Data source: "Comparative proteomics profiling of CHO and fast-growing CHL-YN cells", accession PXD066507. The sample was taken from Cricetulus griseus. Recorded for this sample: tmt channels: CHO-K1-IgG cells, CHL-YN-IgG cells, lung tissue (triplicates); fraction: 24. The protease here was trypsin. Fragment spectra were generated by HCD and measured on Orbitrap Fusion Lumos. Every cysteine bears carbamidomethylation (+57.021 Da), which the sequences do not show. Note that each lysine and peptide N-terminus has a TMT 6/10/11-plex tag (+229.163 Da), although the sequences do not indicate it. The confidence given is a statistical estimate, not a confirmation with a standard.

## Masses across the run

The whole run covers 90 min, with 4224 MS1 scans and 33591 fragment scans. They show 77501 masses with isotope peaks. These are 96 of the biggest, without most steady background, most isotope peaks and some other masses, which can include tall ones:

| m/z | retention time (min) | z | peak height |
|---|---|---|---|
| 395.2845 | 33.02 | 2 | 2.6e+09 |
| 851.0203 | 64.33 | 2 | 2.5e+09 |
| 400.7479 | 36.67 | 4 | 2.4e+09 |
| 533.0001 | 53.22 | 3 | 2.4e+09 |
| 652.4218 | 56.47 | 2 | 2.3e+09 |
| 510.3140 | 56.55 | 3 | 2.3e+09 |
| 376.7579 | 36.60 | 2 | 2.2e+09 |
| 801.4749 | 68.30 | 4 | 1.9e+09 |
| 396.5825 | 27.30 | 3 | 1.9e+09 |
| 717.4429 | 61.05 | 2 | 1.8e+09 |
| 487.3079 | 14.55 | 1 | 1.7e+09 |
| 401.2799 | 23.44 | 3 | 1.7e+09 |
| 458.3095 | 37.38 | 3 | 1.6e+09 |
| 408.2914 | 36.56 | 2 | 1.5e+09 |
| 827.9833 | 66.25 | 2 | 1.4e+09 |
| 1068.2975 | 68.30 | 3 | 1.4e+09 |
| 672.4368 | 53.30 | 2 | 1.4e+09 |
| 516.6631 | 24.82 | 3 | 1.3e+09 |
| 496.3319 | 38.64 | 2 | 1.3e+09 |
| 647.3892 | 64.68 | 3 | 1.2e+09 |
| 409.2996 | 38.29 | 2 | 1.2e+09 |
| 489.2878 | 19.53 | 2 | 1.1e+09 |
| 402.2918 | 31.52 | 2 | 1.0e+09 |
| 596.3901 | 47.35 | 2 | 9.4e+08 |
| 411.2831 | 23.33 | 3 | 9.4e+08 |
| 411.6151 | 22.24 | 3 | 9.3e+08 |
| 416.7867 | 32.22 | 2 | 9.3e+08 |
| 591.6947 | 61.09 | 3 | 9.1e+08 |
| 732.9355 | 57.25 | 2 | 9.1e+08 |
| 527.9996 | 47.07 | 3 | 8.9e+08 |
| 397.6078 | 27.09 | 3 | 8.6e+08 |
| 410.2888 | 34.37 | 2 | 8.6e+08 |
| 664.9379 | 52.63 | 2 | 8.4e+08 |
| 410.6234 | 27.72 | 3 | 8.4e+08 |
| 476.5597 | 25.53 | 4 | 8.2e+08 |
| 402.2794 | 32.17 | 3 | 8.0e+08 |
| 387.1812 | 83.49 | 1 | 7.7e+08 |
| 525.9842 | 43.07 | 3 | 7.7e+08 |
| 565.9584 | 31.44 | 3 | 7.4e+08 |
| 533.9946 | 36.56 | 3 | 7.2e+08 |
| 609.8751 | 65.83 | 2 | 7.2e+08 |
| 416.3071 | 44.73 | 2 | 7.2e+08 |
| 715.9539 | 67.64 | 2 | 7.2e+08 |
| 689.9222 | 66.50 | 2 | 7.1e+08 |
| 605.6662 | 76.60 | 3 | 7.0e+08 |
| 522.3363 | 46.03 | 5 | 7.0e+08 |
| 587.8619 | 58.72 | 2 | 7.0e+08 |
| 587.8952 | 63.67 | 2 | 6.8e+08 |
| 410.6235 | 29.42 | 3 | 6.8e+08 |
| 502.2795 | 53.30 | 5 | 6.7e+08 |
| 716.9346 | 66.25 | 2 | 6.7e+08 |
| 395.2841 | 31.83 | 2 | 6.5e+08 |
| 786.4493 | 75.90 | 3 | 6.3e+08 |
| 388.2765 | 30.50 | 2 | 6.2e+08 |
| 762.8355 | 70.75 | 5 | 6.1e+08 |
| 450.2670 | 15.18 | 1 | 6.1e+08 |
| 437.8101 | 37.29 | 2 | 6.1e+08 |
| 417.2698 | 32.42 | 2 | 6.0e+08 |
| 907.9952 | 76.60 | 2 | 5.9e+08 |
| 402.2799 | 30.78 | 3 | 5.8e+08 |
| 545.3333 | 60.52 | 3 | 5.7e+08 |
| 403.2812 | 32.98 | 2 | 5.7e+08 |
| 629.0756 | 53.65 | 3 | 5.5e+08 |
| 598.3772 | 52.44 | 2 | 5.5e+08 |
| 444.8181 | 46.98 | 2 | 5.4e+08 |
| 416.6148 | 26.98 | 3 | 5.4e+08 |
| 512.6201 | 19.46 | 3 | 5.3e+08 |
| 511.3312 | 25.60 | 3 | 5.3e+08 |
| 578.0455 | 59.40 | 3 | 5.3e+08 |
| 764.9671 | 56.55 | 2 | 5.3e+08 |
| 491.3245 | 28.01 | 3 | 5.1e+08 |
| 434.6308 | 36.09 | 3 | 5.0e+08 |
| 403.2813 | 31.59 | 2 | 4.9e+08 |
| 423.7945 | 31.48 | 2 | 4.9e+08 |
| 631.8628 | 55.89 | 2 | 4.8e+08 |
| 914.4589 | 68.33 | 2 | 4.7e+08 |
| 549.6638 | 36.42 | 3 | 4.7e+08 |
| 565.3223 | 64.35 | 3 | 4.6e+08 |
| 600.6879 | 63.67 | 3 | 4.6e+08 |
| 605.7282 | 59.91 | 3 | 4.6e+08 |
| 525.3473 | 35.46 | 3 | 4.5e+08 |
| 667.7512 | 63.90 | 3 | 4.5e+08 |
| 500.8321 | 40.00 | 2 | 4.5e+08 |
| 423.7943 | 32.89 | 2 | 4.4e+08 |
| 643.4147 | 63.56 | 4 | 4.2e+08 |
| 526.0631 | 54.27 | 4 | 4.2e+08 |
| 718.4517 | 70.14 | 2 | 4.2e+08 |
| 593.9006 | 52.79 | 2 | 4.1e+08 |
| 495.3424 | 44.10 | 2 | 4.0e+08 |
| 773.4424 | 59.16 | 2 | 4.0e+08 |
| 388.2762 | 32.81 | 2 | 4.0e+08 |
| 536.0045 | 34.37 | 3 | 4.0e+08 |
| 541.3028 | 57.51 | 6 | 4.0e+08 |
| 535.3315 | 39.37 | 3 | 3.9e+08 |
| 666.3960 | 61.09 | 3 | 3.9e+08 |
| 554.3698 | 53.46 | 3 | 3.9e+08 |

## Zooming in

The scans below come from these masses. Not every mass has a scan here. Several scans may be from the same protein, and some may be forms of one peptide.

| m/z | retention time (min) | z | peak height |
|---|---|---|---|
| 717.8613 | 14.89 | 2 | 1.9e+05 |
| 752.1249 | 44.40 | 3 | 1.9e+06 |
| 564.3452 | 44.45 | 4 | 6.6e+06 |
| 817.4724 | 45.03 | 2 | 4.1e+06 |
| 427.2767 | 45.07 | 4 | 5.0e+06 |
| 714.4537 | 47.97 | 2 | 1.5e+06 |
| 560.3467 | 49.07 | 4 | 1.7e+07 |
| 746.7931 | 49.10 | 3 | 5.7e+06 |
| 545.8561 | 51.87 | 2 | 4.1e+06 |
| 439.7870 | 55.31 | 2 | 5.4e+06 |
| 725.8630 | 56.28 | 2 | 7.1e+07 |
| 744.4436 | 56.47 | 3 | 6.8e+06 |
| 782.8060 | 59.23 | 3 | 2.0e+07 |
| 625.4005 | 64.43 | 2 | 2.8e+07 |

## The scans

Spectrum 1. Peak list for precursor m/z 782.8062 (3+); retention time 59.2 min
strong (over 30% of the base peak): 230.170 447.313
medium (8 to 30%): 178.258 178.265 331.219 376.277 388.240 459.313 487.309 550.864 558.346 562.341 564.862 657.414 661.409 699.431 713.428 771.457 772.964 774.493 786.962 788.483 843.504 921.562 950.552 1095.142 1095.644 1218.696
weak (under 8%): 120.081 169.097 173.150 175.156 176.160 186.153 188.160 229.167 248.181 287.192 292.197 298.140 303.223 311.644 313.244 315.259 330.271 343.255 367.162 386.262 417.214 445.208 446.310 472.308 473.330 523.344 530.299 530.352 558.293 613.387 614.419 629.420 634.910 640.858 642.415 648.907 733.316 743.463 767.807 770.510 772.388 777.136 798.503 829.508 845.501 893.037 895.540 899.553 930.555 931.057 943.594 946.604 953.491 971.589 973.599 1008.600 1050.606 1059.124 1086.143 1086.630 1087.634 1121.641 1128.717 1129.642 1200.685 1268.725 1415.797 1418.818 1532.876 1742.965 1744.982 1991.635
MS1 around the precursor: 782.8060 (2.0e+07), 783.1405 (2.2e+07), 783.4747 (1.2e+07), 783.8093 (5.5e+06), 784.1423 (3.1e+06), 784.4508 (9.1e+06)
Labelled peaks:
y(1): 376.277
y(2): 447.313
y(3): 562.341
y(4): 661.409
y(5): 774.493
y(6): 921.562
y(7): 1050.606
y(8): 1121.641
y(9): 1218.696
y(10)^2: 788.483
y(11)^2: 845.501
y(13)^2: 930.555
y(15)^2: 1008.600
b(1): 331.219
b(2): 388.240
b(3): 487.309
b(4): 558.346
b(5): 657.414
b(6): 771.457
b(7): 1128.717
b(7)^2: 564.862
b(8)^2: 613.387
b(9)^2: 648.907
b(10)^2: 713.428
b(11)^2: 786.962
b(12)^2: 843.504
b(13)^2: 893.037
b(14)^2: 950.552
y(9)-H2O: 1200.685
a(1): 303.223
a(3): 459.313
a(4): 530.352
a(5): 629.420
a(6): 743.463
prec-NH3^3: 777.136
int(PA): 169.097
int(PAE): 298.140
int(PAEF): 445.208
int(NK): 472.308
int(PAEFI): 558.293
int(AVNK): 642.415
immonium F: 120.081
whole tag: 230.170
y(13)^2 iso1: 931.057
Assignment: TGVAVNKPAEFIVDAK
Confidence: 99%
Other contenders: nothing close

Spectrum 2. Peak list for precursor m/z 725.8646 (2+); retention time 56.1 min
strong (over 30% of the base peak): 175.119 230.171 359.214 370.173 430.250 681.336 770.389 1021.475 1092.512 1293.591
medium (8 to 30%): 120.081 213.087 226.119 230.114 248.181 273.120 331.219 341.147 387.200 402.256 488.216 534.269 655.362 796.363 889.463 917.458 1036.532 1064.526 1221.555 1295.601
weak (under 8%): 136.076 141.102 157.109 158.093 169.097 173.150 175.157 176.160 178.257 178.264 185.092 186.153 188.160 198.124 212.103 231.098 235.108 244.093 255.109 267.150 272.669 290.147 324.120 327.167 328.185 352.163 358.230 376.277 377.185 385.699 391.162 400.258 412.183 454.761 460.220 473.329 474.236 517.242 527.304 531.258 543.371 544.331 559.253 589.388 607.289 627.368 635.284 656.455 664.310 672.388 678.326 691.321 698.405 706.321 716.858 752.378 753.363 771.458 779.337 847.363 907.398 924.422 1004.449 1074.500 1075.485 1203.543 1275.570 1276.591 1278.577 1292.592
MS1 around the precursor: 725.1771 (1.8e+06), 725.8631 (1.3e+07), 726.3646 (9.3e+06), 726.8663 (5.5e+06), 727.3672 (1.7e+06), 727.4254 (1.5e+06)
Labelled peaks:
y(1): 175.119
y(2): 290.147
y(3): 387.200
y(4): 534.269
y(5): 681.336
y(6): 796.363
y(7): 924.422
y(8): 1021.475
y(9): 1092.512
b(1): 359.214
b(2): 430.250
b(3): 527.304
b(4): 655.362
b(5): 770.389
b(6): 917.458
b(7): 1064.526
y(1)-H2O: 157.109
y(1)-NH3: 158.093
y(2)-NH3: 273.120
y(3)-NH3: 370.173
y(4)-NH3: 517.242
y(5)-NH3: 664.310
y(6)-NH3: 779.337
y(7)-NH3: 907.398
y(8)-NH3: 1004.449
y(9)-H2O: 1074.500
y(9)-NH3: 1075.485
b(5)-H2O: 752.378
b(5)-NH3: 753.363
a(1): 331.219
a(2): 402.256
a(4): 627.368
a(6): 889.463
a(7): 1036.532
prec-H2O^2: 716.858
int(AP-CO): 141.102
int(AP): 169.097
int(PD-CO): 185.092
int(PQ-CO): 198.124
int(PD): 213.087
int(PQ): 226.119
int(QD): 244.093
int(PQD): 341.147
int(QDF): 391.162
int(APQD): 412.183
int(PQDF): 488.216
int(PQDFF): 635.284
immonium F: 120.081
whole tag: 230.171
Assignment: EAPQDFFPDR
Confidence: 99%
Other contenders: nothing close

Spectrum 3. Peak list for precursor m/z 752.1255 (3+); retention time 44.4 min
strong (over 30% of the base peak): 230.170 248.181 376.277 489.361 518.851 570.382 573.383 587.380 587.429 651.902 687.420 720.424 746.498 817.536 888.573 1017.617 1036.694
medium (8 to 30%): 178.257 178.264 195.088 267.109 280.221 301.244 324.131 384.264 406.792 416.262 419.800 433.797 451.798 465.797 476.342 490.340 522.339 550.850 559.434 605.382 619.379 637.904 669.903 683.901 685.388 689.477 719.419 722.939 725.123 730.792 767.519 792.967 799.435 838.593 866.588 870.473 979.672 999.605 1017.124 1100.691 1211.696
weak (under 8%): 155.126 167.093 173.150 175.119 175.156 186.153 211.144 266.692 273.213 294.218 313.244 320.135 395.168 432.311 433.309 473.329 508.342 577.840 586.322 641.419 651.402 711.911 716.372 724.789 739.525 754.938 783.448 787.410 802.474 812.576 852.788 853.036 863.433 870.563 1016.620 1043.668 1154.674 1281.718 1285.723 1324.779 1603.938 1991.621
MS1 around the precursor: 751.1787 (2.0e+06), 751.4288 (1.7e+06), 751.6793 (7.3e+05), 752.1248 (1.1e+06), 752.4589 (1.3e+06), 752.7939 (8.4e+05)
Labelled peaks:
y(1): 376.277
y(2): 489.361
y(4): 689.477
y(5): 746.498
y(6): 817.536
y(7): 888.573
y(8): 1017.617
y(9): 1154.674
y(9)^2: 577.840
y(10): 1211.696
y(11): 1324.779
b(1): 587.429
b(1)^2: 294.218
b(3)^2: 416.262
b(4)^2: 465.797
b(5): 1043.668
b(5)^2: 522.339
b(6): 1100.691
b(6)^2: 550.850
b(7)^2: 619.379
b(8)^2: 683.901
b(9)^2: 719.419
b(10)^2: 754.938
b(11)^2: 783.448
y(7)-H2O: 870.563
y(8)-H2O: 999.605
y(14)-CH4SO: 1603.938
b(3)-CH4SO: 767.519
b(4)-CH4SO: 866.588
b(5)-CH4SO: 979.672
b(6)-CH4SO: 1036.694
a(1): 559.434
prec-CH4SO^3: 730.792
int(GHE): 324.131
int(GHEA): 395.168
whole tag: 230.170
Assignment: KPM[Oxidation]VLGHEAAGTVIK
Confidence: 99%
Other contenders: nothing close

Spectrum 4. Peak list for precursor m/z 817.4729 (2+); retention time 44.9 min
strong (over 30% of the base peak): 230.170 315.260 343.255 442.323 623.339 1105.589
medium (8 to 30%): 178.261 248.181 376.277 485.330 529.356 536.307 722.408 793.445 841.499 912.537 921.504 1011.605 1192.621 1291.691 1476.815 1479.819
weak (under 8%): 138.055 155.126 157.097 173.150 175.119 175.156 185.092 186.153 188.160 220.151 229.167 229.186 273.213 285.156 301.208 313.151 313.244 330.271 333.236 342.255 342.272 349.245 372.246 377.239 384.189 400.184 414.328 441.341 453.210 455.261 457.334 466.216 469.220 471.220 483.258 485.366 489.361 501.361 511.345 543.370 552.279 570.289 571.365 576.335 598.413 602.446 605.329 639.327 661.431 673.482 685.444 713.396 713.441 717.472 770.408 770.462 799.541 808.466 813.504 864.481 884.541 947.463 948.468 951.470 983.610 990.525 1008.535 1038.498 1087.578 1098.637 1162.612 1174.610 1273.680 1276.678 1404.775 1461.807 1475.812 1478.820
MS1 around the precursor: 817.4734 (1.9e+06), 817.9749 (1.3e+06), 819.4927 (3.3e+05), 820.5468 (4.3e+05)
Labelled peaks:
y(1): 376.277
y(2): 536.307
y(3): 623.339
y(4): 722.408
y(5): 793.445
y(6): 864.481
y(7): 921.504
y(8): 1008.535
y(9): 1105.589
y(10): 1192.621
y(11): 1291.691
b(1): 343.255
b(2): 442.323
b(3): 529.356
b(5): 713.441
b(6): 770.462
b(7): 841.499
b(8): 912.537
b(9): 1011.605
b(10): 1098.637
y(3)-H2O: 605.329
y(8)-H2O: 990.525
y(9)-H2O: 1087.578
y(10)-H2O: 1174.610
y(11)-H2O: 1273.680
b(3)-H2O: 511.345
a(1): 315.260
a(2): 414.328
a(3): 501.361
a(5): 685.444
a(7): 813.504
a(8): 884.541
a(9): 983.610
prec-H2O^2: 808.466
int(SP-CO): 157.097
int(SP): 185.092
int(PSGA): 313.151
int(PSGAA): 384.189
int(PSGAAV): 483.258
whole tag: 230.170
Assignment: IVSPSGAAVSCK
Confidence: 99%
Other contenders: nothing close

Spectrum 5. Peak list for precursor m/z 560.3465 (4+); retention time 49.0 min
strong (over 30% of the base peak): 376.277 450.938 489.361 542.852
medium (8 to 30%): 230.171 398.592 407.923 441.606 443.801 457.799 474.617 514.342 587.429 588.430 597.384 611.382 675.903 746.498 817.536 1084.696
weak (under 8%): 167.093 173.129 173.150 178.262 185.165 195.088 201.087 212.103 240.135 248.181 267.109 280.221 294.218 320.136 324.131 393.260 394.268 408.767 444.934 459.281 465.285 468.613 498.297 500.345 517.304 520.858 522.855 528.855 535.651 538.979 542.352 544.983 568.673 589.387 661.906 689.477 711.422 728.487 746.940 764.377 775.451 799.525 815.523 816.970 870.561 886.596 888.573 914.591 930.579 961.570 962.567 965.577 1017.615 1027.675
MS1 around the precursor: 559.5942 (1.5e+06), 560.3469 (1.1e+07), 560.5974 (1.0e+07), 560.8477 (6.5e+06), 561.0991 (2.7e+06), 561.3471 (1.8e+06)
Compared with scan 3, the neutral mass is about 16.00 Da lighter. The peaks in common include scan 3's b(1)^2, y(1), y(2), y(4), y(5), y(6), y(7) and y(8). Shifted by that mass, divided by the ion's charge: that scan's b(4)^2 to 457.799, b(5) to 1027.675, b(5)^2 to 514.342, b(6) to 1084.696, b(6)^2 to 542.852.
Labelled peaks:
y(1): 376.277
y(2): 489.361
y(3): 588.430
y(4): 689.477
y(5): 746.498
y(6): 817.536
y(7): 888.573
y(8): 1017.615
b(1): 587.429
b(1)^2: 294.218
b(3): 815.523
b(4): 914.591
b(4)^2: 457.799
b(5): 1027.675
b(5)^2: 514.342
b(6): 1084.696
b(6)^2: 542.852
b(7)^2: 611.382
b(7)^3: 407.923
b(8)^2: 675.903
b(8)^3: 450.938
b(9)^2: 711.422
b(9)^3: 474.617
b(10)^2: 746.940
b(10)^3: 498.297
b(11)^2: 775.451
b(11)^3: 517.304
y(5)-H2O: 728.487
y(6)-H2O: 799.525
y(7)-H2O: 870.561
b(12)-H2O^2: 816.970
a(4): 886.596
int(GH-CO): 167.093
int(GH): 195.088
int(EA): 201.087
int(HE): 267.109
int(GHE): 324.131
whole tag: 230.171
Assignment: KPMVLGHEAAGTVIK
Confidence: 99%
Other contenders: nothing close

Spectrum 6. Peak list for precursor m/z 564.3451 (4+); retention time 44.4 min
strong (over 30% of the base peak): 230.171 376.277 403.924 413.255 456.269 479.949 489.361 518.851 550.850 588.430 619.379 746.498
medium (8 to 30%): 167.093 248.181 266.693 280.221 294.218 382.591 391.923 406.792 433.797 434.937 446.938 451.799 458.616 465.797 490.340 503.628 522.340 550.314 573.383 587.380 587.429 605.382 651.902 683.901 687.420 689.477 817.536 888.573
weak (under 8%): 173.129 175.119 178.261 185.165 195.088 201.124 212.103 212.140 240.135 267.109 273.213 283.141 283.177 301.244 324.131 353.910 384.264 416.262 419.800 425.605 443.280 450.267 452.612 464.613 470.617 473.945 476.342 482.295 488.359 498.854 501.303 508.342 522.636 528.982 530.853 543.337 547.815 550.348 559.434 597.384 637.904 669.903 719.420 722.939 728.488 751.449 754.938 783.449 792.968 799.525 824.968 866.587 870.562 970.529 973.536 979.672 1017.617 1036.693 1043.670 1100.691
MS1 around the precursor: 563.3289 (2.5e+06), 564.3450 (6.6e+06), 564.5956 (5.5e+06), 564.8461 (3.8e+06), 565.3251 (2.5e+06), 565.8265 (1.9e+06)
The same neutral mass as scan 3, in a different charge state and at about the same time. Recurring here: scan 3's b(11)^2, y(1), y(2), y(4), y(5), y(6), y(7) and y(8).
Labelled peaks:
y(1): 376.277
y(2): 489.361
y(3): 588.430
y(4): 689.477
y(5): 746.498
y(6): 817.536
y(7): 888.573
y(8): 1017.617
b(1): 587.429
b(1)^2: 294.218
b(3)^2: 416.262
b(4)^2: 465.797
b(5): 1043.670
b(5)^2: 522.340
b(6): 1100.691
b(6)^2: 550.850
b(7)^2: 619.379
b(7)^3: 413.255
b(8)^2: 683.901
b(8)^3: 456.269
b(9)^2: 719.420
b(9)^3: 479.949
b(10)^2: 754.938
b(10)^3: 503.628
b(11)^2: 783.449
b(11)^3: 522.636
y(5)-H2O: 728.488
y(6)-H2O: 799.525
y(7)-H2O: 870.562
b(4)-CH4SO: 866.587
b(5)-CH4SO: 979.672
b(6)-CH4SO: 1036.693
b(12)-H2O^2: 824.968
a(1): 559.434
int(GH-CO): 167.093
int(TV-CO): 173.129
int(GH): 195.088
int(TV): 201.124
int(HE): 267.109
int(GHE): 324.131
whole tag: 230.171
Assignment: KPM[Oxidation]VLGHEAAGTVIK
Confidence: 99%
Other contenders: nothing close

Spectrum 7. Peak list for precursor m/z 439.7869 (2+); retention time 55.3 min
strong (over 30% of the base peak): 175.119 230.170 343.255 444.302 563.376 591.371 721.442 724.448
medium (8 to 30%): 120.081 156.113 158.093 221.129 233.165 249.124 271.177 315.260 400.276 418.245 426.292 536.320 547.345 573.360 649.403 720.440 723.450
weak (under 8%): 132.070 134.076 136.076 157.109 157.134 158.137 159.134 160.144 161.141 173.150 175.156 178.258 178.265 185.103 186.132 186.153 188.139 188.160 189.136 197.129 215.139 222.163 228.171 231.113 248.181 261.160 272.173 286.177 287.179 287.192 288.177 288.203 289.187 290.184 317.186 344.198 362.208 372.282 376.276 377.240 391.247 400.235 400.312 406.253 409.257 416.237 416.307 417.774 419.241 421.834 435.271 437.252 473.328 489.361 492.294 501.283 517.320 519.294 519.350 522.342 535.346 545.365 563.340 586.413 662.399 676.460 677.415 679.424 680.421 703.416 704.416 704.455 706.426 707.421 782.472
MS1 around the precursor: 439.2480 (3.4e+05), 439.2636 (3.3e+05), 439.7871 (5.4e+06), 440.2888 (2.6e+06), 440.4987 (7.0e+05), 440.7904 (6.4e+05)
Labelled peaks: no assignments
Assignment: none found

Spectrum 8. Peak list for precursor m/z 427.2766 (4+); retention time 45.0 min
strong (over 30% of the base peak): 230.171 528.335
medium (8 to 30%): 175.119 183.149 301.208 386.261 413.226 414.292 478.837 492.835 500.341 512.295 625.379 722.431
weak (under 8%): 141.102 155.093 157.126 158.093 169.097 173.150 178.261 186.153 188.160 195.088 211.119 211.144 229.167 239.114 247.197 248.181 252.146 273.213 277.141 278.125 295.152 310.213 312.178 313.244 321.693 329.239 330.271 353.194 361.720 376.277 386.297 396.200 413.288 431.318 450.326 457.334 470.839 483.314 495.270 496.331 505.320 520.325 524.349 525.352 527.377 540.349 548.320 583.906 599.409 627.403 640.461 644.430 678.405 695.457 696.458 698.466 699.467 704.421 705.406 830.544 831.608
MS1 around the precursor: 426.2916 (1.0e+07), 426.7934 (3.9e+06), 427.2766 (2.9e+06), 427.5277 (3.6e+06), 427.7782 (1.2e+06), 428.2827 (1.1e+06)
Labelled peaks:
y(1): 175.119
y(2): 312.178
y(3): 413.226
y(4): 512.295
y(5): 625.379
y(6): 722.431
y(6)^2: 361.720
y(7)^2: 540.349
b(1): 301.208
b(2): 414.292
b(3): 528.335
b(4): 627.403
b(5)^2: 492.835
y(1)-NH3: 158.093
y(2)-NH3: 295.152
y(3)-NH3: 396.200
y(4)-NH3: 495.270
y(6)-H2O: 704.421
y(6)-NH3: 705.406
a(1): 273.213
a(2): 386.297
a(3): 500.341
a(4): 599.409
int(PL-CO): 183.149
int(TH-CO): 211.119
int(PL): 211.144
int(TH): 239.114
int(PLV): 310.213
int(VK): 457.334
int(PLVTH): 548.320
whole tag: 230.171
Assignment: ALNVKPLVTHR
Confidence: 99%
Other contenders: nothing close

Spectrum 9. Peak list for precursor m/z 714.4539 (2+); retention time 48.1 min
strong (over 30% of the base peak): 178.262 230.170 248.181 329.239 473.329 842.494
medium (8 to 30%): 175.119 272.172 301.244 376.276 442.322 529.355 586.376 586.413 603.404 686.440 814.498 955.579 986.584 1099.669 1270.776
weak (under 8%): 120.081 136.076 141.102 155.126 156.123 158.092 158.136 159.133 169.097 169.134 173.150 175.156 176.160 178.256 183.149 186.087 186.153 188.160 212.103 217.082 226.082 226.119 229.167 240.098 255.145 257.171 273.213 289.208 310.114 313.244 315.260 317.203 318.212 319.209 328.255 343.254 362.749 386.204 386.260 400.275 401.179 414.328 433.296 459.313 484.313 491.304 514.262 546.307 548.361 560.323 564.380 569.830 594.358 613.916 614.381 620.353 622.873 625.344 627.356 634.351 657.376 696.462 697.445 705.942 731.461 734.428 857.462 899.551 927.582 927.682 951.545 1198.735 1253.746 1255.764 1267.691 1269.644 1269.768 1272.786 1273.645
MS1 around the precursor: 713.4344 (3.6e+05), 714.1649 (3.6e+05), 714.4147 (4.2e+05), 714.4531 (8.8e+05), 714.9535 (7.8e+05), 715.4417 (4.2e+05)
Labelled peaks:
y(1): 376.276
y(2): 473.329
y(3): 586.413
y(6): 899.551
y(7): 986.584
y(8): 1099.669
b(1): 329.239
b(2): 442.322
b(3): 529.355
b(4): 586.376
b(6): 842.494
b(7): 955.579
y(4)-H2O: 696.462
y(4)-NH3: 697.445
a(1): 301.244
a(2): 414.328
a(6): 814.498
a(7): 927.582
prec-NH3^2: 705.942
int(ISGQ): 386.204
int(SGQQ): 401.179
whole tag: 230.170
Assignment: VISGQQLPK
Confidence: 99%
Other contenders: nothing close

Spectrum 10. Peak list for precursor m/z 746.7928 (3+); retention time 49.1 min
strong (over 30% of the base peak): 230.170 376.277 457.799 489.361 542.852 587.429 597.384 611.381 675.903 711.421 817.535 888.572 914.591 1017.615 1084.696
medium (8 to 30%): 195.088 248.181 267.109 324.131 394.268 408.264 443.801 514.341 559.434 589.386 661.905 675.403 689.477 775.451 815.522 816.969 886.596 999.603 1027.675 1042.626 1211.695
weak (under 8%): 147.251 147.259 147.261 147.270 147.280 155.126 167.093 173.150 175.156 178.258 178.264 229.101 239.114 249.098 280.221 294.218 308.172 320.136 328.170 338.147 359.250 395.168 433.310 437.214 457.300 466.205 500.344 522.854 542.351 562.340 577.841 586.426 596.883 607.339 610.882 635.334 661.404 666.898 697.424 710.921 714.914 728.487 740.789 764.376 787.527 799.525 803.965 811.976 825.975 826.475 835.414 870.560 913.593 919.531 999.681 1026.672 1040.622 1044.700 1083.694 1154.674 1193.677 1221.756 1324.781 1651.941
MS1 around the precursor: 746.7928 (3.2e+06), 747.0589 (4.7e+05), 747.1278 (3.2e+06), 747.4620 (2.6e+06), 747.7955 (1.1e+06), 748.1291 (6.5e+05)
Same neutral mass as scan 5, at another charge and at about the same time. Recurring here: scan 5's b(9)^2, b(11)^2, y(1), y(2), y(4), y(6), y(7) and y(8).
Labelled peaks:
y(1): 376.277
y(2): 489.361
y(4): 689.477
y(6): 817.535
y(7): 888.572
y(8): 1017.615
y(9): 1154.674
y(9)^2: 577.841
y(10): 1211.695
y(11): 1324.781
y(14): 1651.941
y(14)^2: 826.475
b(1): 587.429
b(1)^2: 294.218
b(3): 815.522
b(3)^2: 408.264
b(4): 914.591
b(4)^2: 457.799
b(5): 1027.675
b(5)^2: 514.341
b(6): 1084.696
b(6)^2: 542.852
b(7): 1221.756
b(7)^2: 611.381
b(8)^2: 675.903
b(9)^2: 711.421
b(11)^2: 775.451
b(12)^2: 825.975
y(1)-NH3: 359.250
y(5)-H2O: 728.487
y(6)-H2O: 799.525
y(7)-H2O: 870.560
y(8)-H2O: 999.603
y(10)-H2O: 1193.677
b(8)-H2O^2: 666.898
b(12)-H2O^2: 816.969
a(1): 559.434
a(3): 787.527
a(4): 886.596
a(5): 999.681
prec-H2O^3: 740.789
int(GH-CO): 167.093
int(GH): 195.088
int(PM): 229.101
int(HE-CO): 239.114
int(HE-H2O): 249.098
int(HE): 267.109
int(LGH): 308.172
int(HEA-H2O): 320.136
int(GHE): 324.131
int(PMV): 328.170
int(HEA): 338.147
int(GHEA): 395.168
int(LGHE): 437.214
int(PMVLGH): 635.334
whole tag: 230.170
Assignment: KPMVLGHEAAGTVIK
Confidence: 99%
Other contenders: nothing close

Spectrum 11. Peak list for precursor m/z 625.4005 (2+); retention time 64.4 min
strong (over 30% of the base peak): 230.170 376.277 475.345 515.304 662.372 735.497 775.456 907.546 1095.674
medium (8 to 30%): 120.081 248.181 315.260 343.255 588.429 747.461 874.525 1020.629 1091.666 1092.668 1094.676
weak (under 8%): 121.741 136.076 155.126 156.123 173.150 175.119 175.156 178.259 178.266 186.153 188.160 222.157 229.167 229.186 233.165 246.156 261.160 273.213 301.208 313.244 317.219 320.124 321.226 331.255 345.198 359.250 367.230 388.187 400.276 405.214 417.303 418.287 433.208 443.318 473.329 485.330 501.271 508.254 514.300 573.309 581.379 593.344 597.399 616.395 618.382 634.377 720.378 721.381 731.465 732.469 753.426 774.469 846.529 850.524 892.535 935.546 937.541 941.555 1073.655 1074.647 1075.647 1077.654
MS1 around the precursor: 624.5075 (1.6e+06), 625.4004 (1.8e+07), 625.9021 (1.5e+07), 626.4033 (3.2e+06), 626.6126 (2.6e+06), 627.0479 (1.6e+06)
Labelled peaks:
y(1): 376.277
y(2): 475.345
y(3): 588.429
y(4): 735.497
y(5): 850.524
y(6): 907.546
b(1): 343.255
b(2): 400.276
b(3): 515.304
b(4): 662.372
b(5): 775.456
b(6): 874.525
y(1)-NH3: 359.250
a(1): 315.260
a(4): 634.377
a(5): 747.461
a(6): 846.529
prec-H2O^2: 616.395
int(FI-CO): 233.165
int(FI): 261.160
int(GDF): 320.124
int(GDFI): 433.208
immonium F: 120.081
whole tag: 230.170
Assignment: IGDFIVK
Confidence: 99%
Other contenders: nothing close

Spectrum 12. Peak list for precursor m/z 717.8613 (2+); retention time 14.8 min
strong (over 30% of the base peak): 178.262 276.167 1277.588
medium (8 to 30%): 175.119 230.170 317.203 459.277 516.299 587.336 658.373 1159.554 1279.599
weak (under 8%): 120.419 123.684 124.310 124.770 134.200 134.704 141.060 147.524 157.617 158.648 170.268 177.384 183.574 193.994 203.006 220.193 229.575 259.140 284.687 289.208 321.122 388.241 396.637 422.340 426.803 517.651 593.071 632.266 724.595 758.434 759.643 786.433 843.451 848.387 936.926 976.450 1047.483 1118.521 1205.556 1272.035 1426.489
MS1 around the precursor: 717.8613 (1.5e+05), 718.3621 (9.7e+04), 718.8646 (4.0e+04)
Labelled peaks:
y(1): 175.119
y(2): 276.167
y(9): 848.387
y(11): 976.450
y(12): 1047.483
y(13): 1118.521
b(1): 317.203
b(2): 388.241
b(3): 459.277
b(4): 516.299
b(5): 587.336
b(6): 658.373
b(7): 786.433
b(8): 843.451
b(12): 1159.554
y(2)-NH3: 259.140
y(7)-NH3: 632.266
a(1): 289.208
a(7): 758.434
whole tag: 230.170
Assignment: SAAGAAQGGGSDTR
Confidence: 99%
Other contenders: nothing close

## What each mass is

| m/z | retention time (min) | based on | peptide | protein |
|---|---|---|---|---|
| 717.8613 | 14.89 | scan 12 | SAAGAAQGGGSDTR | Flna |
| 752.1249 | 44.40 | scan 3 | KPM[Oxidation]VLGHEAAGTVIK | Sord |
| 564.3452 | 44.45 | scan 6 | KPM[Oxidation]VLGHEAAGTVIK | Sord |
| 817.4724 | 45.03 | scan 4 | IVSPSGAAVSCK | Flna |
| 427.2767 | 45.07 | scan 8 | ALNVKPLVTHR | Sord |
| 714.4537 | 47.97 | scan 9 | VISGQQLPK | Plch1 |
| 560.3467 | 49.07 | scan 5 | KPMVLGHEAAGTVIK | Sord |
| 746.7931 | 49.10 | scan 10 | KPMVLGHEAAGTVIK | Sord |
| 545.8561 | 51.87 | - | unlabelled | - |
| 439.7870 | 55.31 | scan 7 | unlabelled | - |
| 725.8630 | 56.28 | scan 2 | EAPQDFFPDR | Flna |
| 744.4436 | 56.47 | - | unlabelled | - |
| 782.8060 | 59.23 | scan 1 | TGVAVNKPAEFIVDAK | Flna |
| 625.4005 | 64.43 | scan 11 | IGDFIVK | Sord |

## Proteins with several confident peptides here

- Scans 1, 2, 4 and 12: 4 peptides of Filamin, alpha (Flna, A0A8C2LZW1). These scans cover residues 11-24, 665-674, 685-700 and 1008-1019 of its 2647 residues.
- Scans 3, 5, 6, 8, 10 and 11: 3 peptides of Sorbitol dehydrogenase (Sord, G3H0S4). These scans cover residues 57-78 and 315-325 of its 357 residues.